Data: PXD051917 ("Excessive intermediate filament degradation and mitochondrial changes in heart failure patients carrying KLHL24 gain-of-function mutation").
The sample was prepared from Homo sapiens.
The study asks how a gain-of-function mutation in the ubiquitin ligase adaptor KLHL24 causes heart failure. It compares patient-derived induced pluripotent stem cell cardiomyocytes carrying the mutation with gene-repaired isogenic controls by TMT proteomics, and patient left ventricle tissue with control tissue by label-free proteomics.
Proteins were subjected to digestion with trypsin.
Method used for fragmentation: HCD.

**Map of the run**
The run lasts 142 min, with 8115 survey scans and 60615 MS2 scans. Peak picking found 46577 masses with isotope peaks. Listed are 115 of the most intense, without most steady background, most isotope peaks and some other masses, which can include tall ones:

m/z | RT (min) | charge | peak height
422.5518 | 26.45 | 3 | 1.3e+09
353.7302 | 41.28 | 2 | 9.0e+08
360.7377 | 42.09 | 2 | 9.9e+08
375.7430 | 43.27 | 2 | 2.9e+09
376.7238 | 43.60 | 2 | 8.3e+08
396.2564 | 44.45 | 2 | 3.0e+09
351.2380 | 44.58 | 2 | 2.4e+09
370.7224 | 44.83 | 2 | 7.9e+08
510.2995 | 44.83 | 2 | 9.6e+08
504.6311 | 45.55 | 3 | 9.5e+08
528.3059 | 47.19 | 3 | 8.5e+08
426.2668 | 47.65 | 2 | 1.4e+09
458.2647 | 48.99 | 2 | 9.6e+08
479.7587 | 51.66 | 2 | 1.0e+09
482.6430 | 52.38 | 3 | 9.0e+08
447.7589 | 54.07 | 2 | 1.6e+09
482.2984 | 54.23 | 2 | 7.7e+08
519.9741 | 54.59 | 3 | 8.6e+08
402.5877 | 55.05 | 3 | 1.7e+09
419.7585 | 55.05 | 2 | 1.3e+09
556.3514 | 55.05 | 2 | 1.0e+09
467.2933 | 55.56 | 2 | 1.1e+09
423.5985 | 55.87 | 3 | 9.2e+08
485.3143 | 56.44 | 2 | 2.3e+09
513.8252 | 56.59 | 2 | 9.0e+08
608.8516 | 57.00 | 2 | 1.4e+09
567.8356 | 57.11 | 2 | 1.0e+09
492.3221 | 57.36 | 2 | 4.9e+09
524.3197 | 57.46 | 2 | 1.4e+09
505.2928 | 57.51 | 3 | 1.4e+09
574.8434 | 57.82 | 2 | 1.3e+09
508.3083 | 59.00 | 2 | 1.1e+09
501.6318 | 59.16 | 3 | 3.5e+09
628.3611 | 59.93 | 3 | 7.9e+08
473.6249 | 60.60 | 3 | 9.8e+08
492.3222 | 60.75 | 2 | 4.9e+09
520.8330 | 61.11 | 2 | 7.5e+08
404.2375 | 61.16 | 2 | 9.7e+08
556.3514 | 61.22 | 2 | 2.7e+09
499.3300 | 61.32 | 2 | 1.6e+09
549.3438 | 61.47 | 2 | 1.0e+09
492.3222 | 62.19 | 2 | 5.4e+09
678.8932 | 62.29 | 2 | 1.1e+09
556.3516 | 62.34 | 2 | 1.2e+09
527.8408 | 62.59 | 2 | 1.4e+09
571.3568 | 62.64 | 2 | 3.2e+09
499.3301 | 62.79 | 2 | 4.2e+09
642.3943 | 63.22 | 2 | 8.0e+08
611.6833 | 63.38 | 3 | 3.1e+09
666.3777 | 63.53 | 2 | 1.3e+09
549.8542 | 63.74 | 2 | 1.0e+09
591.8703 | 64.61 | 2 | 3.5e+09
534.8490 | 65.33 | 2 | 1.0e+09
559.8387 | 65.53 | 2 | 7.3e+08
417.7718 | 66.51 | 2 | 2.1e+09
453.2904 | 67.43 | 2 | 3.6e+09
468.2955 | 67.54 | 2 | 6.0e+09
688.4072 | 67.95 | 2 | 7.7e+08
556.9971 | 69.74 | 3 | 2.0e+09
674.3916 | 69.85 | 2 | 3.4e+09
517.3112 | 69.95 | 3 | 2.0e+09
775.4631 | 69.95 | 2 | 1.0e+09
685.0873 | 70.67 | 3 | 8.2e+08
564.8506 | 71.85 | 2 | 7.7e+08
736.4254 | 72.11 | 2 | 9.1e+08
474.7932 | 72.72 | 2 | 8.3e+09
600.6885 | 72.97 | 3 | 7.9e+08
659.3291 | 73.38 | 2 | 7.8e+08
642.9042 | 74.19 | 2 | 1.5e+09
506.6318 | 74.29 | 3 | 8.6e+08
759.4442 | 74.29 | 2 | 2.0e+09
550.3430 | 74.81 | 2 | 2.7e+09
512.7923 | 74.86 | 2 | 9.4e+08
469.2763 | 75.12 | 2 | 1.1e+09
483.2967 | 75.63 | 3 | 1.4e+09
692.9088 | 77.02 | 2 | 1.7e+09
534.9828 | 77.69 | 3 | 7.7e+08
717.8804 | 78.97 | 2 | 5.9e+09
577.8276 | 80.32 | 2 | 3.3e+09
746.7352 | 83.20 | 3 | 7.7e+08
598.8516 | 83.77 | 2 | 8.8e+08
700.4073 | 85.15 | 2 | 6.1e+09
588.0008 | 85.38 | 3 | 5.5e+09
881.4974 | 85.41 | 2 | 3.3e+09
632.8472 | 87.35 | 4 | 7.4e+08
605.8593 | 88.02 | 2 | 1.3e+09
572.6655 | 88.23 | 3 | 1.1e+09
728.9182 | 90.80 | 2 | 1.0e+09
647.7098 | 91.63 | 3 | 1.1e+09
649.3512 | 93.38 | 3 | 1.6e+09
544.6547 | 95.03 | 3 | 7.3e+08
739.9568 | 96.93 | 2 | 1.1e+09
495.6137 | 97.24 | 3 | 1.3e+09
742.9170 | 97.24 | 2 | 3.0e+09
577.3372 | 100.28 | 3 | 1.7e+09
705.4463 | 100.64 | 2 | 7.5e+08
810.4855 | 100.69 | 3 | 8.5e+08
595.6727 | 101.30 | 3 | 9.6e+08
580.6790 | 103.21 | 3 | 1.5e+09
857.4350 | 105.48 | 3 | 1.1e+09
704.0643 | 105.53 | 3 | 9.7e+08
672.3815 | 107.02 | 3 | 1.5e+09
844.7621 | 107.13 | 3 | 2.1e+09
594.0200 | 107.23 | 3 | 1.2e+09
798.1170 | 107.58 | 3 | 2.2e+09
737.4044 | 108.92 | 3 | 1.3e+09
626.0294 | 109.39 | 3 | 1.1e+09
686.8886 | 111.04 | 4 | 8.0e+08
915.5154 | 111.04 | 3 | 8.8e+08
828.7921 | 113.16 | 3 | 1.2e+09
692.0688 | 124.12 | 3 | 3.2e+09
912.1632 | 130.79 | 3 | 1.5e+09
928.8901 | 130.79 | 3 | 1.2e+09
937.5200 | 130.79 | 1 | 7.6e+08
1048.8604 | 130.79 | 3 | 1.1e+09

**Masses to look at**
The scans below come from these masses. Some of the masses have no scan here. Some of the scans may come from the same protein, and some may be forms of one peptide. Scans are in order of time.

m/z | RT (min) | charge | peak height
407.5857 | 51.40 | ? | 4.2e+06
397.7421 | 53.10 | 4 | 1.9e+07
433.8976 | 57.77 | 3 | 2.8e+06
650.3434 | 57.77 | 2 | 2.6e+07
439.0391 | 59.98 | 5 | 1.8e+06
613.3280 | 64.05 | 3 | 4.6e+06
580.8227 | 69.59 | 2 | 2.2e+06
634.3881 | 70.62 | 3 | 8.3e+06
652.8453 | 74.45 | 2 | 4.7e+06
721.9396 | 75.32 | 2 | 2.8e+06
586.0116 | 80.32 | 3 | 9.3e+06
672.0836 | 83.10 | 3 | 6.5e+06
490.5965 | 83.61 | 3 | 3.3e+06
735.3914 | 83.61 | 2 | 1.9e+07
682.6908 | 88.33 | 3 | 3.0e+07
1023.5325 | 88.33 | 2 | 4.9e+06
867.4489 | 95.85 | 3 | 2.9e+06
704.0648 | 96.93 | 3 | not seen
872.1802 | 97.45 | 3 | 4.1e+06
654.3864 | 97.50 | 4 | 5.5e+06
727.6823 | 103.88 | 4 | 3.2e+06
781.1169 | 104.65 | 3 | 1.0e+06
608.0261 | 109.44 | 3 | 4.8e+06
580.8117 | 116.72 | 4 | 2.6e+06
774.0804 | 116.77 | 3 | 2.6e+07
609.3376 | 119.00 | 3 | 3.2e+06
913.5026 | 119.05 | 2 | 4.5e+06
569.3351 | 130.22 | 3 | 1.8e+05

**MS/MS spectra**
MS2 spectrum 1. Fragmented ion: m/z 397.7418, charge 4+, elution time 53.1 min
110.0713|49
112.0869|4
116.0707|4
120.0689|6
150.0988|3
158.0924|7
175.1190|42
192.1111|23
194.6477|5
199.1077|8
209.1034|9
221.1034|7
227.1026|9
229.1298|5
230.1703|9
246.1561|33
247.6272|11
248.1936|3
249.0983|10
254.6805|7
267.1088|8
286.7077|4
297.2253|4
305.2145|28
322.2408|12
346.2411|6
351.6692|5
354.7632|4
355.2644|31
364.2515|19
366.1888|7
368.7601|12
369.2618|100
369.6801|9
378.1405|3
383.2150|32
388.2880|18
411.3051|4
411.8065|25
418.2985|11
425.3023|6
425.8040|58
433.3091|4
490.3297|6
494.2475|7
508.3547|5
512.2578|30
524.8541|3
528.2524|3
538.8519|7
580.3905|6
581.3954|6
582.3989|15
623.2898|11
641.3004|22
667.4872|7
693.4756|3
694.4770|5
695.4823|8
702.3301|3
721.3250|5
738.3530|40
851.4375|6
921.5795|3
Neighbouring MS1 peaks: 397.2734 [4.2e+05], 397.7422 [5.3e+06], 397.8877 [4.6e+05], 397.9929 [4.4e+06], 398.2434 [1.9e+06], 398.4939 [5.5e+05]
Putative IDs:
* (+304.21)-K(+304.21)LPEEHAR, 0.99
Identified fragments:
H immonium 110.0713
R-NH3 immonium 112.0869
y1-NH3+ 158.0924
y1+ 175.1190
y3++ 192.1111
int PE-CO 199.1077
int HA 209.1034
int PE 227.1026
y2-NH3+ 229.1298
y2+ 246.1561
y4-H2O++ 247.6272
int EH-H2O 249.0983
int EH 267.1088
cleaved tag 305.2145
y3-NH3+ 366.1888
b1++ 369.2618
y6++ 369.6801
y3+ 383.2150
b2++ 425.8040
y4-H2O+ 494.2475
y4+ 512.2578
b4++ 538.8519
y5-H2O+ 623.2898
y5+ 641.3004
y6-NH3+ 721.3250
y6+ 738.3530
y7+ 851.4375

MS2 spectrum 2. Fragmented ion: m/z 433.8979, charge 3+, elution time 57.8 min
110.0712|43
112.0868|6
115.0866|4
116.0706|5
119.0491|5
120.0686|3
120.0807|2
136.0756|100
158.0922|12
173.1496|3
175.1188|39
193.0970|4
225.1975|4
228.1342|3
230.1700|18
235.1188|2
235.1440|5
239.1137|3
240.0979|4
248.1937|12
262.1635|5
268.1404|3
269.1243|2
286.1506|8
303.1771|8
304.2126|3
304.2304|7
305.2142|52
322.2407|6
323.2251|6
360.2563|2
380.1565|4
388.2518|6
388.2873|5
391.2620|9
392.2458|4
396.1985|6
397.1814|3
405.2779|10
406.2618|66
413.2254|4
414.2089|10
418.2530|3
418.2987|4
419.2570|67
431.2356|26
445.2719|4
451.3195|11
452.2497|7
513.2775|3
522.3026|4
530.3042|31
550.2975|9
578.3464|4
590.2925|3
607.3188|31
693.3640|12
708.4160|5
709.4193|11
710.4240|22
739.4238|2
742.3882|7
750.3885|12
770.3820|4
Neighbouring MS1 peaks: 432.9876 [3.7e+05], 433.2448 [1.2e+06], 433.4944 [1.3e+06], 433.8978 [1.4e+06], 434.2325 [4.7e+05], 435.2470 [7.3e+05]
Putative IDs:
* (+304.21)-NMGYVQQR, 0.99
Identified fragments:
R-NH3 immonium 112.0868
Y immonium 136.0756
y1-NH3+ 158.0922
y1+ 175.1188
int VQ 228.1342
y2-NH3+ 286.1506
y2+ 303.1771
cleaved tag 305.2142
a1+ 391.2620
y3-H2O+ 413.2254
y3-NH3+ 414.2089
b1+ 419.2570
y3+ 431.2356
y4-NH3+ 513.2775
a2+ 522.3026
y4+ 530.3042
b2+ 550.2975
b3-NH3+ 590.2925
b3+ 607.3188
y5+ 693.3640
a4+ 742.3882
y6+ 750.3885
b4+ 770.3820

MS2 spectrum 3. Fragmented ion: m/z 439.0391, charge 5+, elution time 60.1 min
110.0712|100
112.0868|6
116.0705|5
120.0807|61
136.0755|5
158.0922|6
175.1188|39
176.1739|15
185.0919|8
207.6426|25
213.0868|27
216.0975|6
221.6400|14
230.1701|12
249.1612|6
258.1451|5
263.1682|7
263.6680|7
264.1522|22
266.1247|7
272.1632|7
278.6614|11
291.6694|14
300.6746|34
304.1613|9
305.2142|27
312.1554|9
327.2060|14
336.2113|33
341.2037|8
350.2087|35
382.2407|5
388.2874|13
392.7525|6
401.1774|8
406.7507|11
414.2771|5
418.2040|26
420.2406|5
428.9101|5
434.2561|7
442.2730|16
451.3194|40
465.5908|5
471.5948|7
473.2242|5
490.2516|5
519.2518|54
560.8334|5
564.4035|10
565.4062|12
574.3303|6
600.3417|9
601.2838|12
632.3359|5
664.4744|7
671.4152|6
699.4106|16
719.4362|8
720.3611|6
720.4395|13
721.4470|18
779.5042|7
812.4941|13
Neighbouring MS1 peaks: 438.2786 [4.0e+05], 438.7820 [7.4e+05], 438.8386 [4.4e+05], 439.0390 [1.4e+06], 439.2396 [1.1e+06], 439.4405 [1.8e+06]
Putative IDs:
* (+304.21)-HTGVIPTHHQFITNER, 0.99
Identified fragments:
H immonium 110.0712
R-NH3 immonium 112.0868
F immonium 120.0807
y1-NH3+ 158.0922
y1+ 175.1188
int TN 216.0975
b1++ 221.6400
int TGV 258.1451
int HQ 266.1247
b2++ 272.1632
b3-H2O++ 291.6694
b3++ 300.6746
y2+ 304.1613
cleaved tag 305.2142
b4-H2O++ 341.2037
b4++ 350.2087
y3-NH3+ 401.1774
b5++ 406.7507
a1+ 414.2771
y3+ 418.2040
b9+++ 428.9101
b1+ 442.2730
b10+++ 471.5948
int PTHH 473.2242
y4+ 519.2518
b8++ 574.3303
b3+ 600.3417
int PTHHQ 601.2838
y5+ 632.3359
a4+ 671.4152
b4+ 699.4106
b5+ 812.4941

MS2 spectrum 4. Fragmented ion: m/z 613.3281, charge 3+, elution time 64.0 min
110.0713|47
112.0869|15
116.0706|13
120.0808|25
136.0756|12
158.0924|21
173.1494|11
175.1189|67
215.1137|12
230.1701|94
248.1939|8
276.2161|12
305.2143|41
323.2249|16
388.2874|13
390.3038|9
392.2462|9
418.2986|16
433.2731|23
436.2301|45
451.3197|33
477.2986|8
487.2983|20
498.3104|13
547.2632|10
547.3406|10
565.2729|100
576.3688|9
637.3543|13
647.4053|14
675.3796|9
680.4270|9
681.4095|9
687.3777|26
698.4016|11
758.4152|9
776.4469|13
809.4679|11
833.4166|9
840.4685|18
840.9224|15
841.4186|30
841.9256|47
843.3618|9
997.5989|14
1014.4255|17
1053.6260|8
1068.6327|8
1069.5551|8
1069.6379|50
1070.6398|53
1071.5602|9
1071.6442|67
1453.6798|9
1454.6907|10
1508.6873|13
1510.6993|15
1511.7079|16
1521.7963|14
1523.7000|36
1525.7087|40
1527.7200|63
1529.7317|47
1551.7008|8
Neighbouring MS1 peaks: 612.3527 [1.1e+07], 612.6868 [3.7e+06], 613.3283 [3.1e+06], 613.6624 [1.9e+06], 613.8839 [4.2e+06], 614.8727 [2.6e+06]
Putative IDs:
* (+304.21)-SK(+304.21)GNYDEGFGR, 0.99
Identified fragments:
R-NH3 immonium 112.0869
F immonium 120.0808
Y immonium 136.0756
y1-NH3+ 158.0924
y1+ 175.1189
y2-NH3+ 215.1137
cleaved tag 305.2143
b1+ 392.2462
y4+ 436.2301
b4++ 498.3104
y5-H2O+ 547.2632
y5+ 565.2729
b6++ 637.3543
y7+ 843.3618
y9+ 1014.4255

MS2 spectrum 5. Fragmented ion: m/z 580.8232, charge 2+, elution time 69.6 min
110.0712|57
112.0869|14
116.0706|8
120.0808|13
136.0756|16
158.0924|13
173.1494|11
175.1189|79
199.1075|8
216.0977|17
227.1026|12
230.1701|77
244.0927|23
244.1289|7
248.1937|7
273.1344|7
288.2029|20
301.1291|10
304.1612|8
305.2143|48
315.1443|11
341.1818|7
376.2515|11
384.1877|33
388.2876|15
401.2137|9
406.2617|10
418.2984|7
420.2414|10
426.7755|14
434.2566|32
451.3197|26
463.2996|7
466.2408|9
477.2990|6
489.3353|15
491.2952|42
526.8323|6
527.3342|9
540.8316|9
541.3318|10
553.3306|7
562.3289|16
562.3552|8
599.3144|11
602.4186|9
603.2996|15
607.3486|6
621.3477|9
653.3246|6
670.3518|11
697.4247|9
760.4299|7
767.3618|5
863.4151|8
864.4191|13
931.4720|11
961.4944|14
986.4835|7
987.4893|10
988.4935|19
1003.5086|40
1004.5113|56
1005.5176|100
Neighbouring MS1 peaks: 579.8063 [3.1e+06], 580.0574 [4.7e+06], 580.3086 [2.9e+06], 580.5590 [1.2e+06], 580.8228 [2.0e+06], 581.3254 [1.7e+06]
Putative IDs:
* (+304.21)-WAPTPER, 0.95
Identified fragments:
R-NH3 immonium 112.0869
y1-NH3+ 158.0924
y1+ 175.1189
y2+ 304.1612
cleaved tag 305.2143
y3-NH3+ 384.1877
y3+ 401.2137
a1+ 463.2996
b1+ 491.2952
b2+ 562.3289
y5+ 599.3144
y6-NH3+ 653.3246
y6+ 670.3518
b4+ 760.4299

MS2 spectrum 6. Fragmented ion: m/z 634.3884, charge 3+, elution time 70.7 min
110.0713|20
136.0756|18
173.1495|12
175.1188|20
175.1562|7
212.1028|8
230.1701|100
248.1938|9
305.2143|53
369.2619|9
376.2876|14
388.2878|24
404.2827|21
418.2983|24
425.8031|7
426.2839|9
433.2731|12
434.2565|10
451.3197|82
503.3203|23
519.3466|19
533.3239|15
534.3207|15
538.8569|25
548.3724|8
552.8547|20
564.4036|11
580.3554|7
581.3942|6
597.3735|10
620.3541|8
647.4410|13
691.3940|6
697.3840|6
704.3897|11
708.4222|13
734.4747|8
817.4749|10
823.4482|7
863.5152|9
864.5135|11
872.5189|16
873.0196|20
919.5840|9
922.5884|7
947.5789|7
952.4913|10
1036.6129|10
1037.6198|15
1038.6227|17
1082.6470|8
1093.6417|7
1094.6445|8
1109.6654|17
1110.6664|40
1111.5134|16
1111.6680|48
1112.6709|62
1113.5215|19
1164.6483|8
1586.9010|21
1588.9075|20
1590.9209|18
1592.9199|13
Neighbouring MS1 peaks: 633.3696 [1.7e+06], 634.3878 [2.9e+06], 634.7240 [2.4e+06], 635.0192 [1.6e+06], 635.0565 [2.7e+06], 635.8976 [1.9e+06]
Putative IDs:
* (+304.21)-K(+304.21)LVEDQEK(+304.21), 0.90
Identified fragments:
cleaved tag 305.2143
b1++ 369.2619
b2++ 425.8031
y1+ 451.3197
b5++ 597.3735
y3-NH3+ 691.3940
y3+ 708.4222
y4+ 823.4482
y5+ 952.4913
y7+ 1164.6483

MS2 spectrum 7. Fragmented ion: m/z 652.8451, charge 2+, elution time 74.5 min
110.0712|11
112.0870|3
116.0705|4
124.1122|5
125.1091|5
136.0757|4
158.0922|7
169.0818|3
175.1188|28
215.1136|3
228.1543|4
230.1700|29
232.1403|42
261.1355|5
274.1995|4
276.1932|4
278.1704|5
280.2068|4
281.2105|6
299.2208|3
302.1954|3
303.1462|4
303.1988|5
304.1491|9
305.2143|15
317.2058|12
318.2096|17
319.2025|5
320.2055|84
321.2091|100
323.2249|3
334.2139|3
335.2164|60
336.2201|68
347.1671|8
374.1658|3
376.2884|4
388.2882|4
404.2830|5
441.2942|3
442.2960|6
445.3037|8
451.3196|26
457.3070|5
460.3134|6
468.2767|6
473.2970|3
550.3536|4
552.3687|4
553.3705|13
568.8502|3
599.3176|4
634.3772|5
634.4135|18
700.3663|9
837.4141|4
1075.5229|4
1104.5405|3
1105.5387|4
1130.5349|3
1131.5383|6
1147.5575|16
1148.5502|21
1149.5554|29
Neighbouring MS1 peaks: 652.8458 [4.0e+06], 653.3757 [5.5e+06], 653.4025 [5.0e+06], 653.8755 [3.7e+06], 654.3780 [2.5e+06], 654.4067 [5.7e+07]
Putative IDs:
* (+304.21)-YMTITSER, 0.90
Identified fragments:
R-NH3 immonium 112.0870
Y immonium 136.0757
y1-NH3+ 158.0922
y1+ 175.1188
cleaved tag 305.2143
y3-NH3+ 374.1658
b1+ 468.2767
b2+ 599.3176
b3+ 700.3663
y7+ 837.4141

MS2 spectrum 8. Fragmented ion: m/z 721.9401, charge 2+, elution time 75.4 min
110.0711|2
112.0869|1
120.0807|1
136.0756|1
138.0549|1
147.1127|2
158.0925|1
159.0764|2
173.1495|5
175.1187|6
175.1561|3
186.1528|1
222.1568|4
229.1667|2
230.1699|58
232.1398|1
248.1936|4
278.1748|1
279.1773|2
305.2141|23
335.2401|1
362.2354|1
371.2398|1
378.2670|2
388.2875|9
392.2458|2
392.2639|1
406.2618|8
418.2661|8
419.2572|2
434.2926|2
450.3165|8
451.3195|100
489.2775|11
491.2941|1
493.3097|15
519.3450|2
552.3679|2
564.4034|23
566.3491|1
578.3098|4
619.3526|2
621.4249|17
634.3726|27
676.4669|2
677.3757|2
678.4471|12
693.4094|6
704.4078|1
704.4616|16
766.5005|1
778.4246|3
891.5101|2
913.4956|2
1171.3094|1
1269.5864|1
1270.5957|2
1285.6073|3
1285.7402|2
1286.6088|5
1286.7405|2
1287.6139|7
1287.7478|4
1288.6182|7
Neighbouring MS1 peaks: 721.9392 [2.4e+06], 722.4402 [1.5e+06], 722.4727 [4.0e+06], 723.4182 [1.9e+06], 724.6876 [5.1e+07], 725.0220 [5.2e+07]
Putative IDs:
* (+304.21)-SGEVTLTK(+304.21), 0.99
Identified fragments:
cleaved tag 305.2141
b1+ 392.2458
y1-NH3+ 434.2926
y1+ 451.3195
y2+ 552.3679
b3+ 578.3098
b4+ 677.3757
y4+ 766.5005
b5+ 778.4246
b6+ 891.5101

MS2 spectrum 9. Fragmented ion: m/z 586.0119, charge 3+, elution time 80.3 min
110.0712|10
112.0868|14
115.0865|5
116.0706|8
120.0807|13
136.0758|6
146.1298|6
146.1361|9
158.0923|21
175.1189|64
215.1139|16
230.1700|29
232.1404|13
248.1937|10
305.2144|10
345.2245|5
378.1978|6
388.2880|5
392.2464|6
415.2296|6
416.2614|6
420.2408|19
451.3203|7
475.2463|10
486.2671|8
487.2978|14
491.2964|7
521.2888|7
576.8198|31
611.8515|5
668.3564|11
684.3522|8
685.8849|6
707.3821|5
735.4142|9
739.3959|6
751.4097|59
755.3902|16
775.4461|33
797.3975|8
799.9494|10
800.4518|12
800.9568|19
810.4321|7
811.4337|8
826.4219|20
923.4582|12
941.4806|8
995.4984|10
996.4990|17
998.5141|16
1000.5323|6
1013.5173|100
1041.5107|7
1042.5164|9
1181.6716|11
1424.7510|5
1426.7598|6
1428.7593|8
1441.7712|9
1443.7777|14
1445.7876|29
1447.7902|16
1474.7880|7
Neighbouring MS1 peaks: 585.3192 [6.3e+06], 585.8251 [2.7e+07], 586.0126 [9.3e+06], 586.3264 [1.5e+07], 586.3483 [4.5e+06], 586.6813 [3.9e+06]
Putative IDs:
* (+304.21)-DK(+304.21)EPGSFIVR, 0.90
Identified fragments:
R-NH3 immonium 112.0868
F immonium 120.0807
y1-NH3+ 158.0923
y1+ 175.1189
cleaved tag 305.2144
a1+ 392.2464
b1+ 420.2408
b3++ 491.2964
b6++ 611.8515
y7+ 775.4461

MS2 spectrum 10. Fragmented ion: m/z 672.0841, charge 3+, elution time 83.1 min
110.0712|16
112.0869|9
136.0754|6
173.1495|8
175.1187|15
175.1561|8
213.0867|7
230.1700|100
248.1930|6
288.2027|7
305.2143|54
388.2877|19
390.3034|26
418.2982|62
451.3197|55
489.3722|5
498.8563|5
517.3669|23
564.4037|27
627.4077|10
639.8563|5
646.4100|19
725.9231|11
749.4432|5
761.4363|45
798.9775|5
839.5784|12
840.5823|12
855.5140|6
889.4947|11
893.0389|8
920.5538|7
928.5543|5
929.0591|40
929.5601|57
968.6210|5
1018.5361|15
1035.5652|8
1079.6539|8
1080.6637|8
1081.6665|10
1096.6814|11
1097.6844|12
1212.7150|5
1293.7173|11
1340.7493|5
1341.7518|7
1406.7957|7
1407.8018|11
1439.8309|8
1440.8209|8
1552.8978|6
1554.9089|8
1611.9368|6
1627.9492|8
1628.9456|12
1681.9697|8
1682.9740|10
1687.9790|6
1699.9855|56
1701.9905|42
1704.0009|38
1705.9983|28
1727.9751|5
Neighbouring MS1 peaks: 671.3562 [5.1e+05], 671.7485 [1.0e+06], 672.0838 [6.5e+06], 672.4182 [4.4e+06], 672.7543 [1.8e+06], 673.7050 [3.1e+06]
Putative IDs:
* (+304.21)-LVEDQEK(+304.21)LK(+304.21), 0.99
Identified fragments:
cleaved tag 305.2143
a1+ 390.3034
b1+ 418.2982
y1+ 451.3197
a2+ 489.3722
y3++ 498.8563
b2+ 517.3669
y2+ 564.4037
y5++ 627.4077
b3+ 646.4100
b7++ 725.9231
y7++ 749.4432
b4+ 761.4363
y8++ 798.9775
b5+ 889.4947
b6+ 1018.5361

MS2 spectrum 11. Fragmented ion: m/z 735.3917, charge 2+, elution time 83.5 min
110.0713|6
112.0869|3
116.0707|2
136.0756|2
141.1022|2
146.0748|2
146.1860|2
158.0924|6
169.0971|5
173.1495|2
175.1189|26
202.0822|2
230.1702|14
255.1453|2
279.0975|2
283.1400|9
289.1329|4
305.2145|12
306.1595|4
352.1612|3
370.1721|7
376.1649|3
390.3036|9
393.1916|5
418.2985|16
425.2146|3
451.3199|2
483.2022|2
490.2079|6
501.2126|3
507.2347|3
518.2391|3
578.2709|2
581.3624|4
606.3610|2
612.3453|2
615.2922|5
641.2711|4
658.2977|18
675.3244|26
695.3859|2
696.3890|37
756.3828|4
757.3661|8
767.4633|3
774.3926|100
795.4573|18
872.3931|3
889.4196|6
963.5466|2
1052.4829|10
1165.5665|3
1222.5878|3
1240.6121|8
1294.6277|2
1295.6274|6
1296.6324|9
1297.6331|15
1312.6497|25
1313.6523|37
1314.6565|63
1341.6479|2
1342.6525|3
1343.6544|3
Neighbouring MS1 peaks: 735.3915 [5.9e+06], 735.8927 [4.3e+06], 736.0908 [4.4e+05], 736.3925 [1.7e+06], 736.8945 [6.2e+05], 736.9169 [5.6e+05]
Putative IDs:
* (+304.21)-LYDVPANSMR, 0.99
Identified fragments:
R-NH3 immonium 112.0869
Y immonium 136.0756
int PA-CO 141.1022
y1-NH3+ 158.0924
int PA 169.0971
y1+ 175.1189
int NS 202.0822
int YD 279.0975
int PAN 283.1400
y2-NH3+ 289.1329
cleaved tag 305.2145
y2+ 306.1595
int PANS 370.1721
y3-NH3+ 376.1649
a1+ 390.3036
y3+ 393.1916
b1+ 418.2985
y4-NH3+ 490.2079
int PANSM 501.2126
y4+ 507.2347
y5+ 578.2709
b2+ 581.3624
y6-NH3+ 658.2977
y6+ 675.3244
b3+ 696.3890
y7-H2O+ 756.3828
y7-NH3+ 757.3661
a4+ 767.4633
y7+ 774.3926
b4+ 795.4573
y8-NH3+ 872.3931
y8+ 889.4196
b6+ 963.5466
y9+ 1052.4829

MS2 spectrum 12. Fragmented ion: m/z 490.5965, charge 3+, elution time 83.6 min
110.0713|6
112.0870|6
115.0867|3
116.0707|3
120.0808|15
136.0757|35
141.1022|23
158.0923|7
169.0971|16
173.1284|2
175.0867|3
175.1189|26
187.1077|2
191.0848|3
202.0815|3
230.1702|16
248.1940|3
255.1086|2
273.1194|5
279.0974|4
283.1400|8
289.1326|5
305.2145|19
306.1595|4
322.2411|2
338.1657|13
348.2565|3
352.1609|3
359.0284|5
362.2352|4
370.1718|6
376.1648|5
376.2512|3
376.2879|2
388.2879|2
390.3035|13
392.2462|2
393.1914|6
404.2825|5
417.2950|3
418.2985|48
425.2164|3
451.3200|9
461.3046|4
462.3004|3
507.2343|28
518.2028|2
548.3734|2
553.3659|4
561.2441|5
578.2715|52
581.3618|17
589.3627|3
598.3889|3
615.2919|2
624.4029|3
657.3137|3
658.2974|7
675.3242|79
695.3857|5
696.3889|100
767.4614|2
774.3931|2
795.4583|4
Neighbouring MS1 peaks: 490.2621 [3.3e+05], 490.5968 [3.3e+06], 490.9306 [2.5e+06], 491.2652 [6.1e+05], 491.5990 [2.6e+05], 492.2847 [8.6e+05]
The same neutral mass as scan 11, in a different charge state and at about the same time. Shared peaks include that scan's b4+, y1+, y2+, y3+, y4+, y5+, y6+ and y7+.
Putative IDs:
* (+304.21)-LYDVPANSMR, 0.99
Identified fragments:
R-NH3 immonium 112.0870
Y immonium 136.0757
int PA-CO 141.1022
y1-NH3+ 158.0923
int PA 169.0971
y1+ 175.1189
int NS 202.0815
int ANS-H2O 255.1086
int ANS 273.1194
int YD 279.0974
int PAN 283.1400
y2-NH3+ 289.1326
cleaved tag 305.2145
y2+ 306.1595
y6++ 338.1657
int PANS 370.1718
y3-NH3+ 376.1648
a1+ 390.3035
y3+ 393.1914
b1+ 418.2985
y4+ 507.2343
a2+ 553.3659
y5-NH3+ 561.2441
y5+ 578.2715
b2+ 581.3618
y6-H2O+ 657.3137
y6-NH3+ 658.2974
y6+ 675.3242
b3+ 696.3889
a4+ 767.4614
y7+ 774.3931
b4+ 795.4583

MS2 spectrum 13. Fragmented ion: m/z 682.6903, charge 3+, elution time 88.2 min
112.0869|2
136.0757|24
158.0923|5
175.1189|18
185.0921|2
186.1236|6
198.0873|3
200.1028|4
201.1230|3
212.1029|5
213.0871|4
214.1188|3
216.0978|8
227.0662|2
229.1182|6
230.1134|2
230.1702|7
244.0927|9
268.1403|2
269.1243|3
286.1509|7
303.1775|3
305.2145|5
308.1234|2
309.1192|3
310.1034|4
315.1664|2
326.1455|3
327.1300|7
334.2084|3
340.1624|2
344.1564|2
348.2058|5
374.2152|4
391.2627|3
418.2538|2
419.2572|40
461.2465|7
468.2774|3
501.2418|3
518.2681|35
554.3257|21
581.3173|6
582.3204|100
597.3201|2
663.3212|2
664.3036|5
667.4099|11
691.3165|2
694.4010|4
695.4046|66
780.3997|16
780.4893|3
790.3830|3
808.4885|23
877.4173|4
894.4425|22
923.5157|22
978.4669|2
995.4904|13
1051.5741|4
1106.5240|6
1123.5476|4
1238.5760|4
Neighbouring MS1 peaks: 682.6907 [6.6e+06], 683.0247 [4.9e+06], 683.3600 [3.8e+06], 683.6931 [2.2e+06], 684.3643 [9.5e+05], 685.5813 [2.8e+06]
Putative IDs:
* (+304.21)-NYILDQTNVYGSAQR, 0.99
Identified fragments:
R-NH3 immonium 112.0869
Y immonium 136.0757
y1-NH3+ 158.0923
y1+ 175.1189
int NV-CO 186.1236
int TN-H2O 198.0873
int AQ 200.1028
int LD-CO 201.1230
int QT-H2O 212.1029
int NV 214.1188
int TN 216.0978
int LD 229.1182
int QT 230.1134
int DQ 244.0927
y2-NH3+ 286.1509
y2+ 303.1775
cleaved tag 305.2145
int YGS 308.1234
int TNV 315.1664
int QTN-H2O 326.1455
int QTN 344.1564
y3+ 374.2152
a1+ 391.2627
b1+ 419.2572
y4+ 461.2465
y5-NH3+ 501.2418
y5+ 518.2681
a2+ 554.3257
b2+ 582.3204
y6-H2O+ 663.3212
y6-NH3+ 664.3036
a3+ 667.4099
b3+ 695.4046
y7+ 780.3997
a4+ 780.4893
b4+ 808.4885
y8-NH3+ 877.4173
y8+ 894.4425
b5+ 923.5157
y9-NH3+ 978.4669
y9+ 995.4904
b6+ 1051.5741
y10-NH3+ 1106.5240
y10+ 1123.5476
y11+ 1238.5760

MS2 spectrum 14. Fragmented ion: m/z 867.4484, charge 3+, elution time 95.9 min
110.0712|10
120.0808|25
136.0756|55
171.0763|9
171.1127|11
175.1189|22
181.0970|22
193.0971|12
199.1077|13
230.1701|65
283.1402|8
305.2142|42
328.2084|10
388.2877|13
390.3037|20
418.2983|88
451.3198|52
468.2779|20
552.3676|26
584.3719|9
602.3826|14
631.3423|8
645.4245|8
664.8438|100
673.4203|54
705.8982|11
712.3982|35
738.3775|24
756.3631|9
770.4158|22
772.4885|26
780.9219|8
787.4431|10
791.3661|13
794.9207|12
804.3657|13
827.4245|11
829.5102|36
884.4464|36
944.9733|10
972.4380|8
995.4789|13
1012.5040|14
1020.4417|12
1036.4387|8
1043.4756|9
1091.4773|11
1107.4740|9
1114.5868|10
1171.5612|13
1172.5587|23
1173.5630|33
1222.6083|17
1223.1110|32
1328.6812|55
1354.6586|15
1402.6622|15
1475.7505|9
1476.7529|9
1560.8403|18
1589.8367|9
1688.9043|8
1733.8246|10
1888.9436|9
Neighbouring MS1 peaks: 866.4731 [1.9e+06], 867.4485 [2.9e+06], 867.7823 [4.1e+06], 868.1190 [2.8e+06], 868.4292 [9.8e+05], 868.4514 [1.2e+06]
Putative IDs:
* (+304.21)-YYRPTEVDFLQGDC(+57.02)TK(+304.21), 0.99
Identified fragments:
F immonium 120.0808
Y immonium 136.0756
int PT-CO 171.1127
int PT-H2O 181.0970
int PT 199.1077
cleaved tag 305.2142
y1+ 451.3198
b1+ 468.2779
y2+ 552.3676
b2+ 631.3423
b8++ 664.8438
y3+ 712.3982
b9++ 738.3775
b3-NH3+ 770.4158
b3+ 787.4431
b10++ 794.9207
y4+ 827.4245
y5+ 884.4464
b13++ 944.9733
y6-NH3+ 995.4789
y6+ 1012.5040
b6+ 1114.5868
b8+ 1328.6812
b9+ 1475.7505
b9+ isotope 1476.7529
b13+ 1888.9436
Probable co-eluting peptide: (+304.21)-IPSAVGYQPTLATDM(+15.99)GTM(+15.99)QER [z=3] - y1+ 175.1189, b3+ 602.3826, b4+ 673.4203, b5+ 772.4885, b6+ 829.5102

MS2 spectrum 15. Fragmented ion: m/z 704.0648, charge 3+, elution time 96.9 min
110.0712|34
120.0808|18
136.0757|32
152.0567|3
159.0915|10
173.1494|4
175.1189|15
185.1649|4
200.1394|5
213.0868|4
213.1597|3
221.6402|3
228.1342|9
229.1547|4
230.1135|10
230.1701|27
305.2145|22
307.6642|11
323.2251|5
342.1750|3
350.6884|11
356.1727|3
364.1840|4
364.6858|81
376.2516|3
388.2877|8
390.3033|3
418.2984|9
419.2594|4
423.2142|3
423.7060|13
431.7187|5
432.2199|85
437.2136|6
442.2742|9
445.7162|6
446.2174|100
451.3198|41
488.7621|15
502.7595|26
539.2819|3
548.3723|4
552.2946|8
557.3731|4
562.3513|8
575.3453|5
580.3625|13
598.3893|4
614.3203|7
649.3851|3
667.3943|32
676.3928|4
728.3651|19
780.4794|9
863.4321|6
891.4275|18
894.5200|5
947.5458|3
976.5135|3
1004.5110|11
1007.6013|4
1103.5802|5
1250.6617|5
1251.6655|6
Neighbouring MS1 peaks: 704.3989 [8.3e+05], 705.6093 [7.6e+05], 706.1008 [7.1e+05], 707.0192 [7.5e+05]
Putative IDs:
* (+304.21)-HGDNYLVLNLSEK(+304.21), 0.99
Identified fragments:
H immonium 110.0712
Y immonium 136.0757
int LV-CO 185.1649
int LN-CO 200.1394
int LV 213.1597
b1++ 221.6402
int LN 228.1342
cleaved tag 305.2145
b3++ 307.6642
b4-NH3++ 356.1727
b4++ 364.6858
b5-H2O++ 437.2136
b1+ 442.2742
b5++ 446.2174
y1+ 451.3198
b6++ 502.7595
b7++ 552.2946
y2-H2O+ 562.3513
y2+ 580.3625
b3+ 614.3203
y3-H2O+ 649.3851
y3+ 667.3943
b4+ 728.3651
y4+ 780.4794
a5+ 863.4321
b5+ 891.4275
y5+ 894.5200
a6+ 976.5135
b6+ 1004.5110
y6+ 1007.6013
b7+ 1103.5802

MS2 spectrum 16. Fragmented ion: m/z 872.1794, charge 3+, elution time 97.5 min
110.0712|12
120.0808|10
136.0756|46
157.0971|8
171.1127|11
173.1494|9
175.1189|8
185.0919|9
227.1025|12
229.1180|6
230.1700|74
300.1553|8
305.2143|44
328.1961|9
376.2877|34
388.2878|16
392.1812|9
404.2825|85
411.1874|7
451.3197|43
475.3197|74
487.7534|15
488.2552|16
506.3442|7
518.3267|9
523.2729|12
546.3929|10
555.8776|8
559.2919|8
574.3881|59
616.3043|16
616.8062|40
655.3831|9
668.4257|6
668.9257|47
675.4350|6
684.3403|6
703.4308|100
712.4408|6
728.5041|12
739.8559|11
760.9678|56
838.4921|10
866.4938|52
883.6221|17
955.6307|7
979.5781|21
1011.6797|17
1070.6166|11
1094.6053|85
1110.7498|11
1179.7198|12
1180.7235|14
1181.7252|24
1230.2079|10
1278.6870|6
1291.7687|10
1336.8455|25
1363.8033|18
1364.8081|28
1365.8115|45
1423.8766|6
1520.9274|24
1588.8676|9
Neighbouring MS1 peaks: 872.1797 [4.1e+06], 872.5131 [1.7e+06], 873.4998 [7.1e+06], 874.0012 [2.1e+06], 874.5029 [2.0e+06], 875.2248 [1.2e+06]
Putative IDs:
* (+304.21)-VAVEYLDPSPEVQK(+304.21)K(+304.21), 0.99
Identified fragments:
Y immonium 136.0756
int PS-CO 157.0971
int AV 171.1127
int PS 185.0919
int PE 227.1025
int VE 229.1180
int AVE 300.1553
cleaved tag 305.2143
a1+ 376.2877
int VEY 392.1812
b1+ 404.2825
int PSPE 411.1874
y1+ 451.3197
b2+ 475.3197
y3++ 506.3442
a3+ 546.3929
y4++ 555.8776
b3+ 574.3881
y6++ 668.9257
a4+ 675.4350
b4+ 703.4308
y7++ 712.4408
y8++ 760.9678
b5+ 866.4938
y2+ 883.6221
b6+ 979.5781
y3+ 1011.6797
y13++ 1070.6166
b7+ 1094.6053
y4+ 1110.7498
b9+ 1278.6870
y6+ 1336.8455
y7+ 1423.8766
y8+ 1520.9274

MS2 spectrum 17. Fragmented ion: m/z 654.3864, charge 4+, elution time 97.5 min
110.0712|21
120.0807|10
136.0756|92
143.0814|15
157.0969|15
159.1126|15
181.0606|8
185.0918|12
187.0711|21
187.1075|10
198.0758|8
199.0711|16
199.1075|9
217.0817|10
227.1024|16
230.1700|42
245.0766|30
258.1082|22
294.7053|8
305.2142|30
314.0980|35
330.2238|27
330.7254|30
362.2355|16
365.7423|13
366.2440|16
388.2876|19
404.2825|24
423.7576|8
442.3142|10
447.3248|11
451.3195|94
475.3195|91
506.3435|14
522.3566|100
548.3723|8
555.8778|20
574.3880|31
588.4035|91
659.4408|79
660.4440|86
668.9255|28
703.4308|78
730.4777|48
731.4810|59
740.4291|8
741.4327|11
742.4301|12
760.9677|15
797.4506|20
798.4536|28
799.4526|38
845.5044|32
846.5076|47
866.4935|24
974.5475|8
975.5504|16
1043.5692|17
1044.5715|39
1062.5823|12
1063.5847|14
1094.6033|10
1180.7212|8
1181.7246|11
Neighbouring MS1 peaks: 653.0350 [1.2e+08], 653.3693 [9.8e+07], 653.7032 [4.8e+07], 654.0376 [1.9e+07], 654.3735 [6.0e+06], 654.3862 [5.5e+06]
The same neutral mass as scan 16, at another charge and at about the same time. Recurring here: scan 16's b4+, b5+, b7+, y1+, y3++, y4++, y6++ and y8++.
Putative IDs:
* (+304.21)-VAVEYLDPSPEVQK(+304.21)K(+304.21), 0.99
Identified fragments:
Y immonium 136.0756
cleaved tag 305.2142
b1+ 404.2825
y2++ 442.3142
a2+ 447.3248
y1+ 451.3195
b2+ 475.3195
y3++ 506.3435
y4++ 555.8778
b3+ 574.3880
y6++ 668.9255
b4+ 703.4308
y8++ 760.9677
b5+ 866.4935
b7+ 1094.6033
Probable co-eluting peptide: (+304.21)-GILAADESVGSMAK(+304.21) [z=3] - y2+ 522.3566, b3+ 588.4035, b4+ 659.4408, b5+ 730.4777, y4+ 740.4291, y5+ 797.4506, b6+ 845.5044, b7+ 974.5475

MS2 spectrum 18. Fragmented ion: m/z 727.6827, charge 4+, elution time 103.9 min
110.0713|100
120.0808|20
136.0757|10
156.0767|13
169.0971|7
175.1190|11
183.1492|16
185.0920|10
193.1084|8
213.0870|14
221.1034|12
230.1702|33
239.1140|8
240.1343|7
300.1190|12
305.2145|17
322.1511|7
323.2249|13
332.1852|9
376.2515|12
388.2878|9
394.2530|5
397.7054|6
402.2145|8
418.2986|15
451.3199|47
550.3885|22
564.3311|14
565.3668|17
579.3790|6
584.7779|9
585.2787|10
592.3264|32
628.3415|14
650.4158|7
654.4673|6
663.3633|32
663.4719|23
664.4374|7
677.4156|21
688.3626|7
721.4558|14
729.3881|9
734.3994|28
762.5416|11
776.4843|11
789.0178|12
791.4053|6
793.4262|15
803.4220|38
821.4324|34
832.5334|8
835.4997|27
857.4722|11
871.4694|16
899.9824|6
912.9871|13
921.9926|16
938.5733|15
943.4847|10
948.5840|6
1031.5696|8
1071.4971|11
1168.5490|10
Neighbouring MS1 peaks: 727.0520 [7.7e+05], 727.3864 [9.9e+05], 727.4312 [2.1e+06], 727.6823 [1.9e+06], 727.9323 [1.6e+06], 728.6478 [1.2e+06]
Putative IDs:
* (+304.21)-ASEAASPLPDSPGDK(+304.21)LVIVK(+304.21) at M+1, 0.99
Identified fragments:
int PDS 300.1190
cleaved tag 305.2145
b1+ 376.2515
y1+ 451.3199
y2+ 550.3885
a3+ 564.3311
b3+ 592.3264
y6++ 654.4673
b4+ 663.3633
y3+ 663.4719
b5+ 734.3994
y4+ 762.5416
y9++ 789.0178
b6-H2O+ 803.4220
b6+ 821.4324
y10++ 832.5334
y12++ 938.5733
b8+ 1031.5696

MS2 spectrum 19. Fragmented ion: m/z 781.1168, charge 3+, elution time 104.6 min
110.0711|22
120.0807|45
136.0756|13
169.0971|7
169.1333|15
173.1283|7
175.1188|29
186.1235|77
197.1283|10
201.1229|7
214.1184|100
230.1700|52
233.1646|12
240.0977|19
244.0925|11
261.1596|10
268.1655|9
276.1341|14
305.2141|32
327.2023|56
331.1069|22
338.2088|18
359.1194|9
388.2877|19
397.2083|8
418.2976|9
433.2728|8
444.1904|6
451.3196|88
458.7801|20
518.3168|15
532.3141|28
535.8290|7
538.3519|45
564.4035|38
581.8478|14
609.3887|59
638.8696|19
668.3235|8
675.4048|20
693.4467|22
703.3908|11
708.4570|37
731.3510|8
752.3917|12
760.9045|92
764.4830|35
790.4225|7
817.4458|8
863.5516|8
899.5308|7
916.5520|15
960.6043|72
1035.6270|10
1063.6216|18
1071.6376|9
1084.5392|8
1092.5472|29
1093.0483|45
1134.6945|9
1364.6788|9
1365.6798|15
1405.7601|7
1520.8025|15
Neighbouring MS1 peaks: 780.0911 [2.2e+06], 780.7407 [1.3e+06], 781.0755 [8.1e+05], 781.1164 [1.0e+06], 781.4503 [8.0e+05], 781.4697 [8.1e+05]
Putative IDs:
* (+304.21)-RVDGLAFVNEDIVASK(+304.21), 0.99
Identified fragments:
F immonium 120.0807
cleaved tag 305.2141
b3++ 338.2088
int NED 359.1194
y1+ 451.3196
b6++ 458.7801
b7++ 532.3141
y2+ 538.3519
b8++ 581.8478
y3+ 609.3887
b9++ 638.8696
b3+ 675.4048
b10++ 703.3908
y4+ 708.4570
b11-NH3++ 752.3917
b11++ 760.9045
b12++ 817.4458
b6-NH3+ 899.5308
b6+ 916.5520
a7+ 1035.6270
b7+ 1063.6216
b11+ 1520.8025

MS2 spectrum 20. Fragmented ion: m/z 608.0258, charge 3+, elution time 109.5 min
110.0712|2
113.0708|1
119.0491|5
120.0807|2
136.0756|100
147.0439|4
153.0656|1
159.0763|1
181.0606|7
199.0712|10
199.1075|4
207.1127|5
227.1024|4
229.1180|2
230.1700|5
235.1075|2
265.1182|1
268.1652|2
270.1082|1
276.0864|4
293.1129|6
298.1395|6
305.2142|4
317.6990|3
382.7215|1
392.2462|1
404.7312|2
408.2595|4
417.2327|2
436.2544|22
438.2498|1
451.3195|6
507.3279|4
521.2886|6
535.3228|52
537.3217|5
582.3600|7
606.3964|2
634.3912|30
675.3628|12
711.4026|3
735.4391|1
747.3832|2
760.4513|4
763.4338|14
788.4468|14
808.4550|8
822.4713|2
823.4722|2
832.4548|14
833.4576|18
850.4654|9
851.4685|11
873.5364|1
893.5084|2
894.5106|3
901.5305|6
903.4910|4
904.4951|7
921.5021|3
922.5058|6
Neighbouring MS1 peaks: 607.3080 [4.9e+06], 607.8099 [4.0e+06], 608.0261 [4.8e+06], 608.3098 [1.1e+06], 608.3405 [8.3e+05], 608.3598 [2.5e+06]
Putative IDs:
* (+304.21)-SEPGLLIPEMK(+304.21), 0.90
Identified fragments:
cleaved tag 305.2142
b1+ 392.2462
y4++ 404.7312
y1+ 451.3195
b2+ 521.2886
y2+ 582.3600
b4+ 675.3628
y3+ 711.4026
a5+ 760.4513
b5+ 788.4468
y4+ 808.4550
a6+ 873.5364
b6+ 901.5305

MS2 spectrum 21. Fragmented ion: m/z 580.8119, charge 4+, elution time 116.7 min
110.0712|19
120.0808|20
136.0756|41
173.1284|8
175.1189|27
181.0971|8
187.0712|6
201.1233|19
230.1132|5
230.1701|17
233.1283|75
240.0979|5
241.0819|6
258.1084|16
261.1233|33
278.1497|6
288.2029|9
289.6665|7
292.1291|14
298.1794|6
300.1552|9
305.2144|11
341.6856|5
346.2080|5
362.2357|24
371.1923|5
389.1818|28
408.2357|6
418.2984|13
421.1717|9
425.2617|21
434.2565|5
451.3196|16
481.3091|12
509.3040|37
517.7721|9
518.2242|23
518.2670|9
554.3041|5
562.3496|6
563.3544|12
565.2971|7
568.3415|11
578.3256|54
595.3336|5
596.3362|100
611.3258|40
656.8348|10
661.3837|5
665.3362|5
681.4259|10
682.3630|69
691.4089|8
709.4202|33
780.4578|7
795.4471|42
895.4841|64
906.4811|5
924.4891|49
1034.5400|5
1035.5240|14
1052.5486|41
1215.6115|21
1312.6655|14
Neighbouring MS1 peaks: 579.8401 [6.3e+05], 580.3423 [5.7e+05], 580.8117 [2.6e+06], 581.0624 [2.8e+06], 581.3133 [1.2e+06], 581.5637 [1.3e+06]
Putative IDs:
* (+304.21)-GFSLADIPYQEIAGEHLR, 0.99
Identified fragments:
H immonium 110.0712
F immonium 120.0808
Y immonium 136.0756
int SL-CO 173.1284
y1+ 175.1189
int AD 187.0712
int SL 201.1233
int QE-CO 230.1132
int PY-CO 233.1283
int QE-H2O 240.0979
int QE 258.1084
int PY 261.1233
y2+ 288.2029
int YQ 292.1291
int LAD 300.1552
cleaved tag 305.2144
y6++ 341.6856
b1+ 362.2357
int QEI 371.1923
int PYQ 389.1818
y3-NH3+ 408.2357
int YQE 421.1717
y3+ 425.2617
a2+ 481.3091
b2+ 509.3040
y9-H2O++ 517.7721
int PYQE 518.2242
y9-NH3++ 518.2670
y4+ 554.3041
a3+ 568.3415
b3-H2O+ 578.3256
b3+ 596.3362
y5+ 611.3258
y11++ 656.8348
y6-NH3+ 665.3362
a4+ 681.4259
y6+ 682.3630
b4-H2O+ 691.4089
b4+ 709.4202
b5+ 780.4578
y7+ 795.4471
b6+ 895.4841
y8+ 924.4891
y9-H2O+ 1034.5400
y9-NH3+ 1035.5240
y9+ 1052.5486
y10+ 1215.6115
y11+ 1312.6655

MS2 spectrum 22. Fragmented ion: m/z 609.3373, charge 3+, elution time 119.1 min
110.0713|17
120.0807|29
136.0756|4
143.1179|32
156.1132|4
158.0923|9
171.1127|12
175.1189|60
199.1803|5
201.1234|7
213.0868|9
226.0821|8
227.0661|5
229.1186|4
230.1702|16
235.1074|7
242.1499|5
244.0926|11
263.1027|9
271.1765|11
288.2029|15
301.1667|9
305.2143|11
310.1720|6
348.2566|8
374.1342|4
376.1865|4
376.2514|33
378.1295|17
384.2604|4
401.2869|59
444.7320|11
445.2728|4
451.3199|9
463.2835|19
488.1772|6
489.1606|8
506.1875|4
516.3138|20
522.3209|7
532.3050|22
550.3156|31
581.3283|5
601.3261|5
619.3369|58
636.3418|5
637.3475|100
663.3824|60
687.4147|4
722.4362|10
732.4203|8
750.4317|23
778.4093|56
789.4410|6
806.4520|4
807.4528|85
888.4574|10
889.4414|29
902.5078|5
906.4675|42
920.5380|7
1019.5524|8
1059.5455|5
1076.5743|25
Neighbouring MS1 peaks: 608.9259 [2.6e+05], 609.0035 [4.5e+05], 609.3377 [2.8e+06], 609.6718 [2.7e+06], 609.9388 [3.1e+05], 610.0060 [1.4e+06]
Putative IDs:
* (+304.21)-ASSSLGLQDFDLLR, 0.99
Identified fragments:
F immonium 120.0807
int LG-CO 143.1179
y1-NH3+ 158.0923
int LG 171.1127
y1+ 175.1189
int SL 201.1234
int DL 229.1186
int DF-CO 235.1074
int LQ 242.1499
int QD 244.0926
int DF 263.1027
y2-NH3+ 271.1765
y2+ 288.2029
cleaved tag 305.2143
a1+ 348.2566
int FDL 376.1865
b1+ 376.2514
int DFD 378.1295
y3-NH3+ 384.2604
y3+ 401.2869
y7-H2O++ 444.7320
b2-H2O+ 445.2728
b2+ 463.2835
int QDFD 506.1875
y4+ 516.3138
a3+ 522.3209
b3-H2O+ 532.3050
b3+ 550.3156
b4-H2O+ 619.3369
b4+ 637.3475
y5+ 663.3824
a5+ 722.4362
b5-H2O+ 732.4203
b5+ 750.4317
y6+ 778.4093
b6-H2O+ 789.4410
b6+ 807.4528
y7-H2O+ 888.4574
y7-NH3+ 889.4414
y7+ 906.4675
b7+ 920.5380
y8+ 1019.5524
y9-NH3+ 1059.5455
y9+ 1076.5743

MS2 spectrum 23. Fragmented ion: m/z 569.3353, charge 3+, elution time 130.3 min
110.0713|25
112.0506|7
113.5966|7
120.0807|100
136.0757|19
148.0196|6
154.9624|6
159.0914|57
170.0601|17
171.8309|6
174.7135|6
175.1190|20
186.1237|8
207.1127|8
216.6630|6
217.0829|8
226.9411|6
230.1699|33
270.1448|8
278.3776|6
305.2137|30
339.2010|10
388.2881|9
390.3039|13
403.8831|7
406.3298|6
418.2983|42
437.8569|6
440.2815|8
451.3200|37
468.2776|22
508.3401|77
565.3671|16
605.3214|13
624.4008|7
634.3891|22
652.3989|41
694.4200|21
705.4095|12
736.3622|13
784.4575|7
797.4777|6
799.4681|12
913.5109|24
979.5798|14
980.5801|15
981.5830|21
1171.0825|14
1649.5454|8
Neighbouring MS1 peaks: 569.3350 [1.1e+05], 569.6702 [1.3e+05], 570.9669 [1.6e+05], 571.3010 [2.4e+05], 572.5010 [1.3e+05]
Putative IDs:
* (+304.21)-IFSFNVWGK(+304.21), 0.99
Identified fragments:
F immonium 120.0807
W immonium 159.0914
cleaved tag 305.2137
y3-NH3++ 339.2010
a1+ 390.3039
b1+ 418.2983
y1+ 451.3200
y2+ 508.3401
b2+ 565.3671
a3+ 624.4008
b3-H2O+ 634.3891
b3+ 652.3989
y3+ 694.4200
b4+ 799.4681
b5+ 913.5109

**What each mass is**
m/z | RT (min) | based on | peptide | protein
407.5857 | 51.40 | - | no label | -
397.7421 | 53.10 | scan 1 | (+304.21)-K(+304.21)LPEEHAR | PRKCI (or a close relative)
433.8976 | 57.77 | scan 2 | (+304.21)-NMGYVQQR | BUB3
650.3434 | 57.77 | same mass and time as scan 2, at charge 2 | (+304.21)-NMGYVQQR | BUB3
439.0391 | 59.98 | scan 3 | (+304.21)-HTGVIPTHHQFITNER | SORBS1
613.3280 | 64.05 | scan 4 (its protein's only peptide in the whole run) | (+304.21)-SK(+304.21)GNYDEGFGR | LIMD2 (rests on one peptide)
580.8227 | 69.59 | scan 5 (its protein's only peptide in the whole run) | (+304.21)-WAPTPER | PCIF1 (rests on one peptide)
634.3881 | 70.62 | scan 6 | (+304.21)-K(+304.21)LVEDQEK(+304.21) | BCAP29
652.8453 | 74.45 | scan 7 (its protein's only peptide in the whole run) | (+304.21)-YMTITSER | EFEMP2 (rests on one peptide)
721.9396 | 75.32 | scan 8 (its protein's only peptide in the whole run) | (+304.21)-SGEVTLTK(+304.21) | EHMT2 (rests on one peptide)
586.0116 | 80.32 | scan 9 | (+304.21)-DK(+304.21)EPGSFIVR | TNS3
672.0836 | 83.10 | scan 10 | (+304.21)-LVEDQEK(+304.21)LK(+304.21) | BCAP29
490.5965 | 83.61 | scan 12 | (+304.21)-LYDVPANSMR | BUB3
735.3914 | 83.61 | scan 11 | (+304.21)-LYDVPANSMR | BUB3
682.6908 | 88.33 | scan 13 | (+304.21)-NYILDQTNVYGSAQR | HNRNPUL1
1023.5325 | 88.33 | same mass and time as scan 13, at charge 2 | (+304.21)-NYILDQTNVYGSAQR | HNRNPUL1
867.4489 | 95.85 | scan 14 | (+304.21)-YYRPTEVDFLQGDC(+57.02)TK(+304.21) | GMDS
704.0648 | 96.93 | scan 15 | (+304.21)-HGDNYLVLNLSEK(+304.21) | TNS3
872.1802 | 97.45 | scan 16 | (+304.21)-VAVEYLDPSPEVQK(+304.21)K(+304.21) | BUB3
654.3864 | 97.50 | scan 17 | (+304.21)-VAVEYLDPSPEVQK(+304.21)K(+304.21) | BUB3
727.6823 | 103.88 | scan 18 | (+304.21)-ASEAASPLPDSPGDK(+304.21)LVIVK(+304.21) at M+1 | TNS3
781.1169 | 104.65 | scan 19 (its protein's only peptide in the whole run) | (+304.21)-RVDGLAFVNEDIVASK(+304.21) | LRWD1 (rests on one peptide)
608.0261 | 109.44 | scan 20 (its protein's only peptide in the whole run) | (+304.21)-SEPGLLIPEMK(+304.21) | PLEKHM2 (rests on one peptide)
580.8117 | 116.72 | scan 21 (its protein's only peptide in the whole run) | (+304.21)-GFSLADIPYQEIAGEHLR | GPC6 (rests on one peptide)
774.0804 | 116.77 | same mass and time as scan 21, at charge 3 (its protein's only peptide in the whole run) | (+304.21)-GFSLADIPYQEIAGEHLR | GPC6 (rests on one peptide)
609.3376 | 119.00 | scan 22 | (+304.21)-ASSSLGLQDFDLLR | PRKCI
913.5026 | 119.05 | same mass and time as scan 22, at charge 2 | (+304.21)-ASSSLGLQDFDLLR | PRKCI
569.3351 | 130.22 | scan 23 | (+304.21)-IFSFNVWGK(+304.21) | BCAP29

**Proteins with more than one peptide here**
- Scans 1 and 22: 2 peptides of Protein kinase C iota type (PRKCI, P41743). These scans cover residues 245-258 and 349-356 of its 596 residues. 1 of the peptides could also come from a close relative.
- Scans 2, 11, 12, 16 and 17: 3 peptides of Mitotic checkpoint protein BUB3 (BUB3, O43684). These scans cover residues 41-50, 166-173 and 203-217 of its 328 residues.
- Scans 6, 10 and 23: 3 peptides of B-cell receptor-associated protein 29 (BCAP29, Q9UHQ4). These scans cover residues 35-43 and 179-188 of its 241 residues.
- Scans 9, 15 and 18: 3 peptides of Tensin-3 (TNS3, Q68CZ2). These scans cover residues 45-57, 1144-1163 and 1188-1197 of its 1445 residues.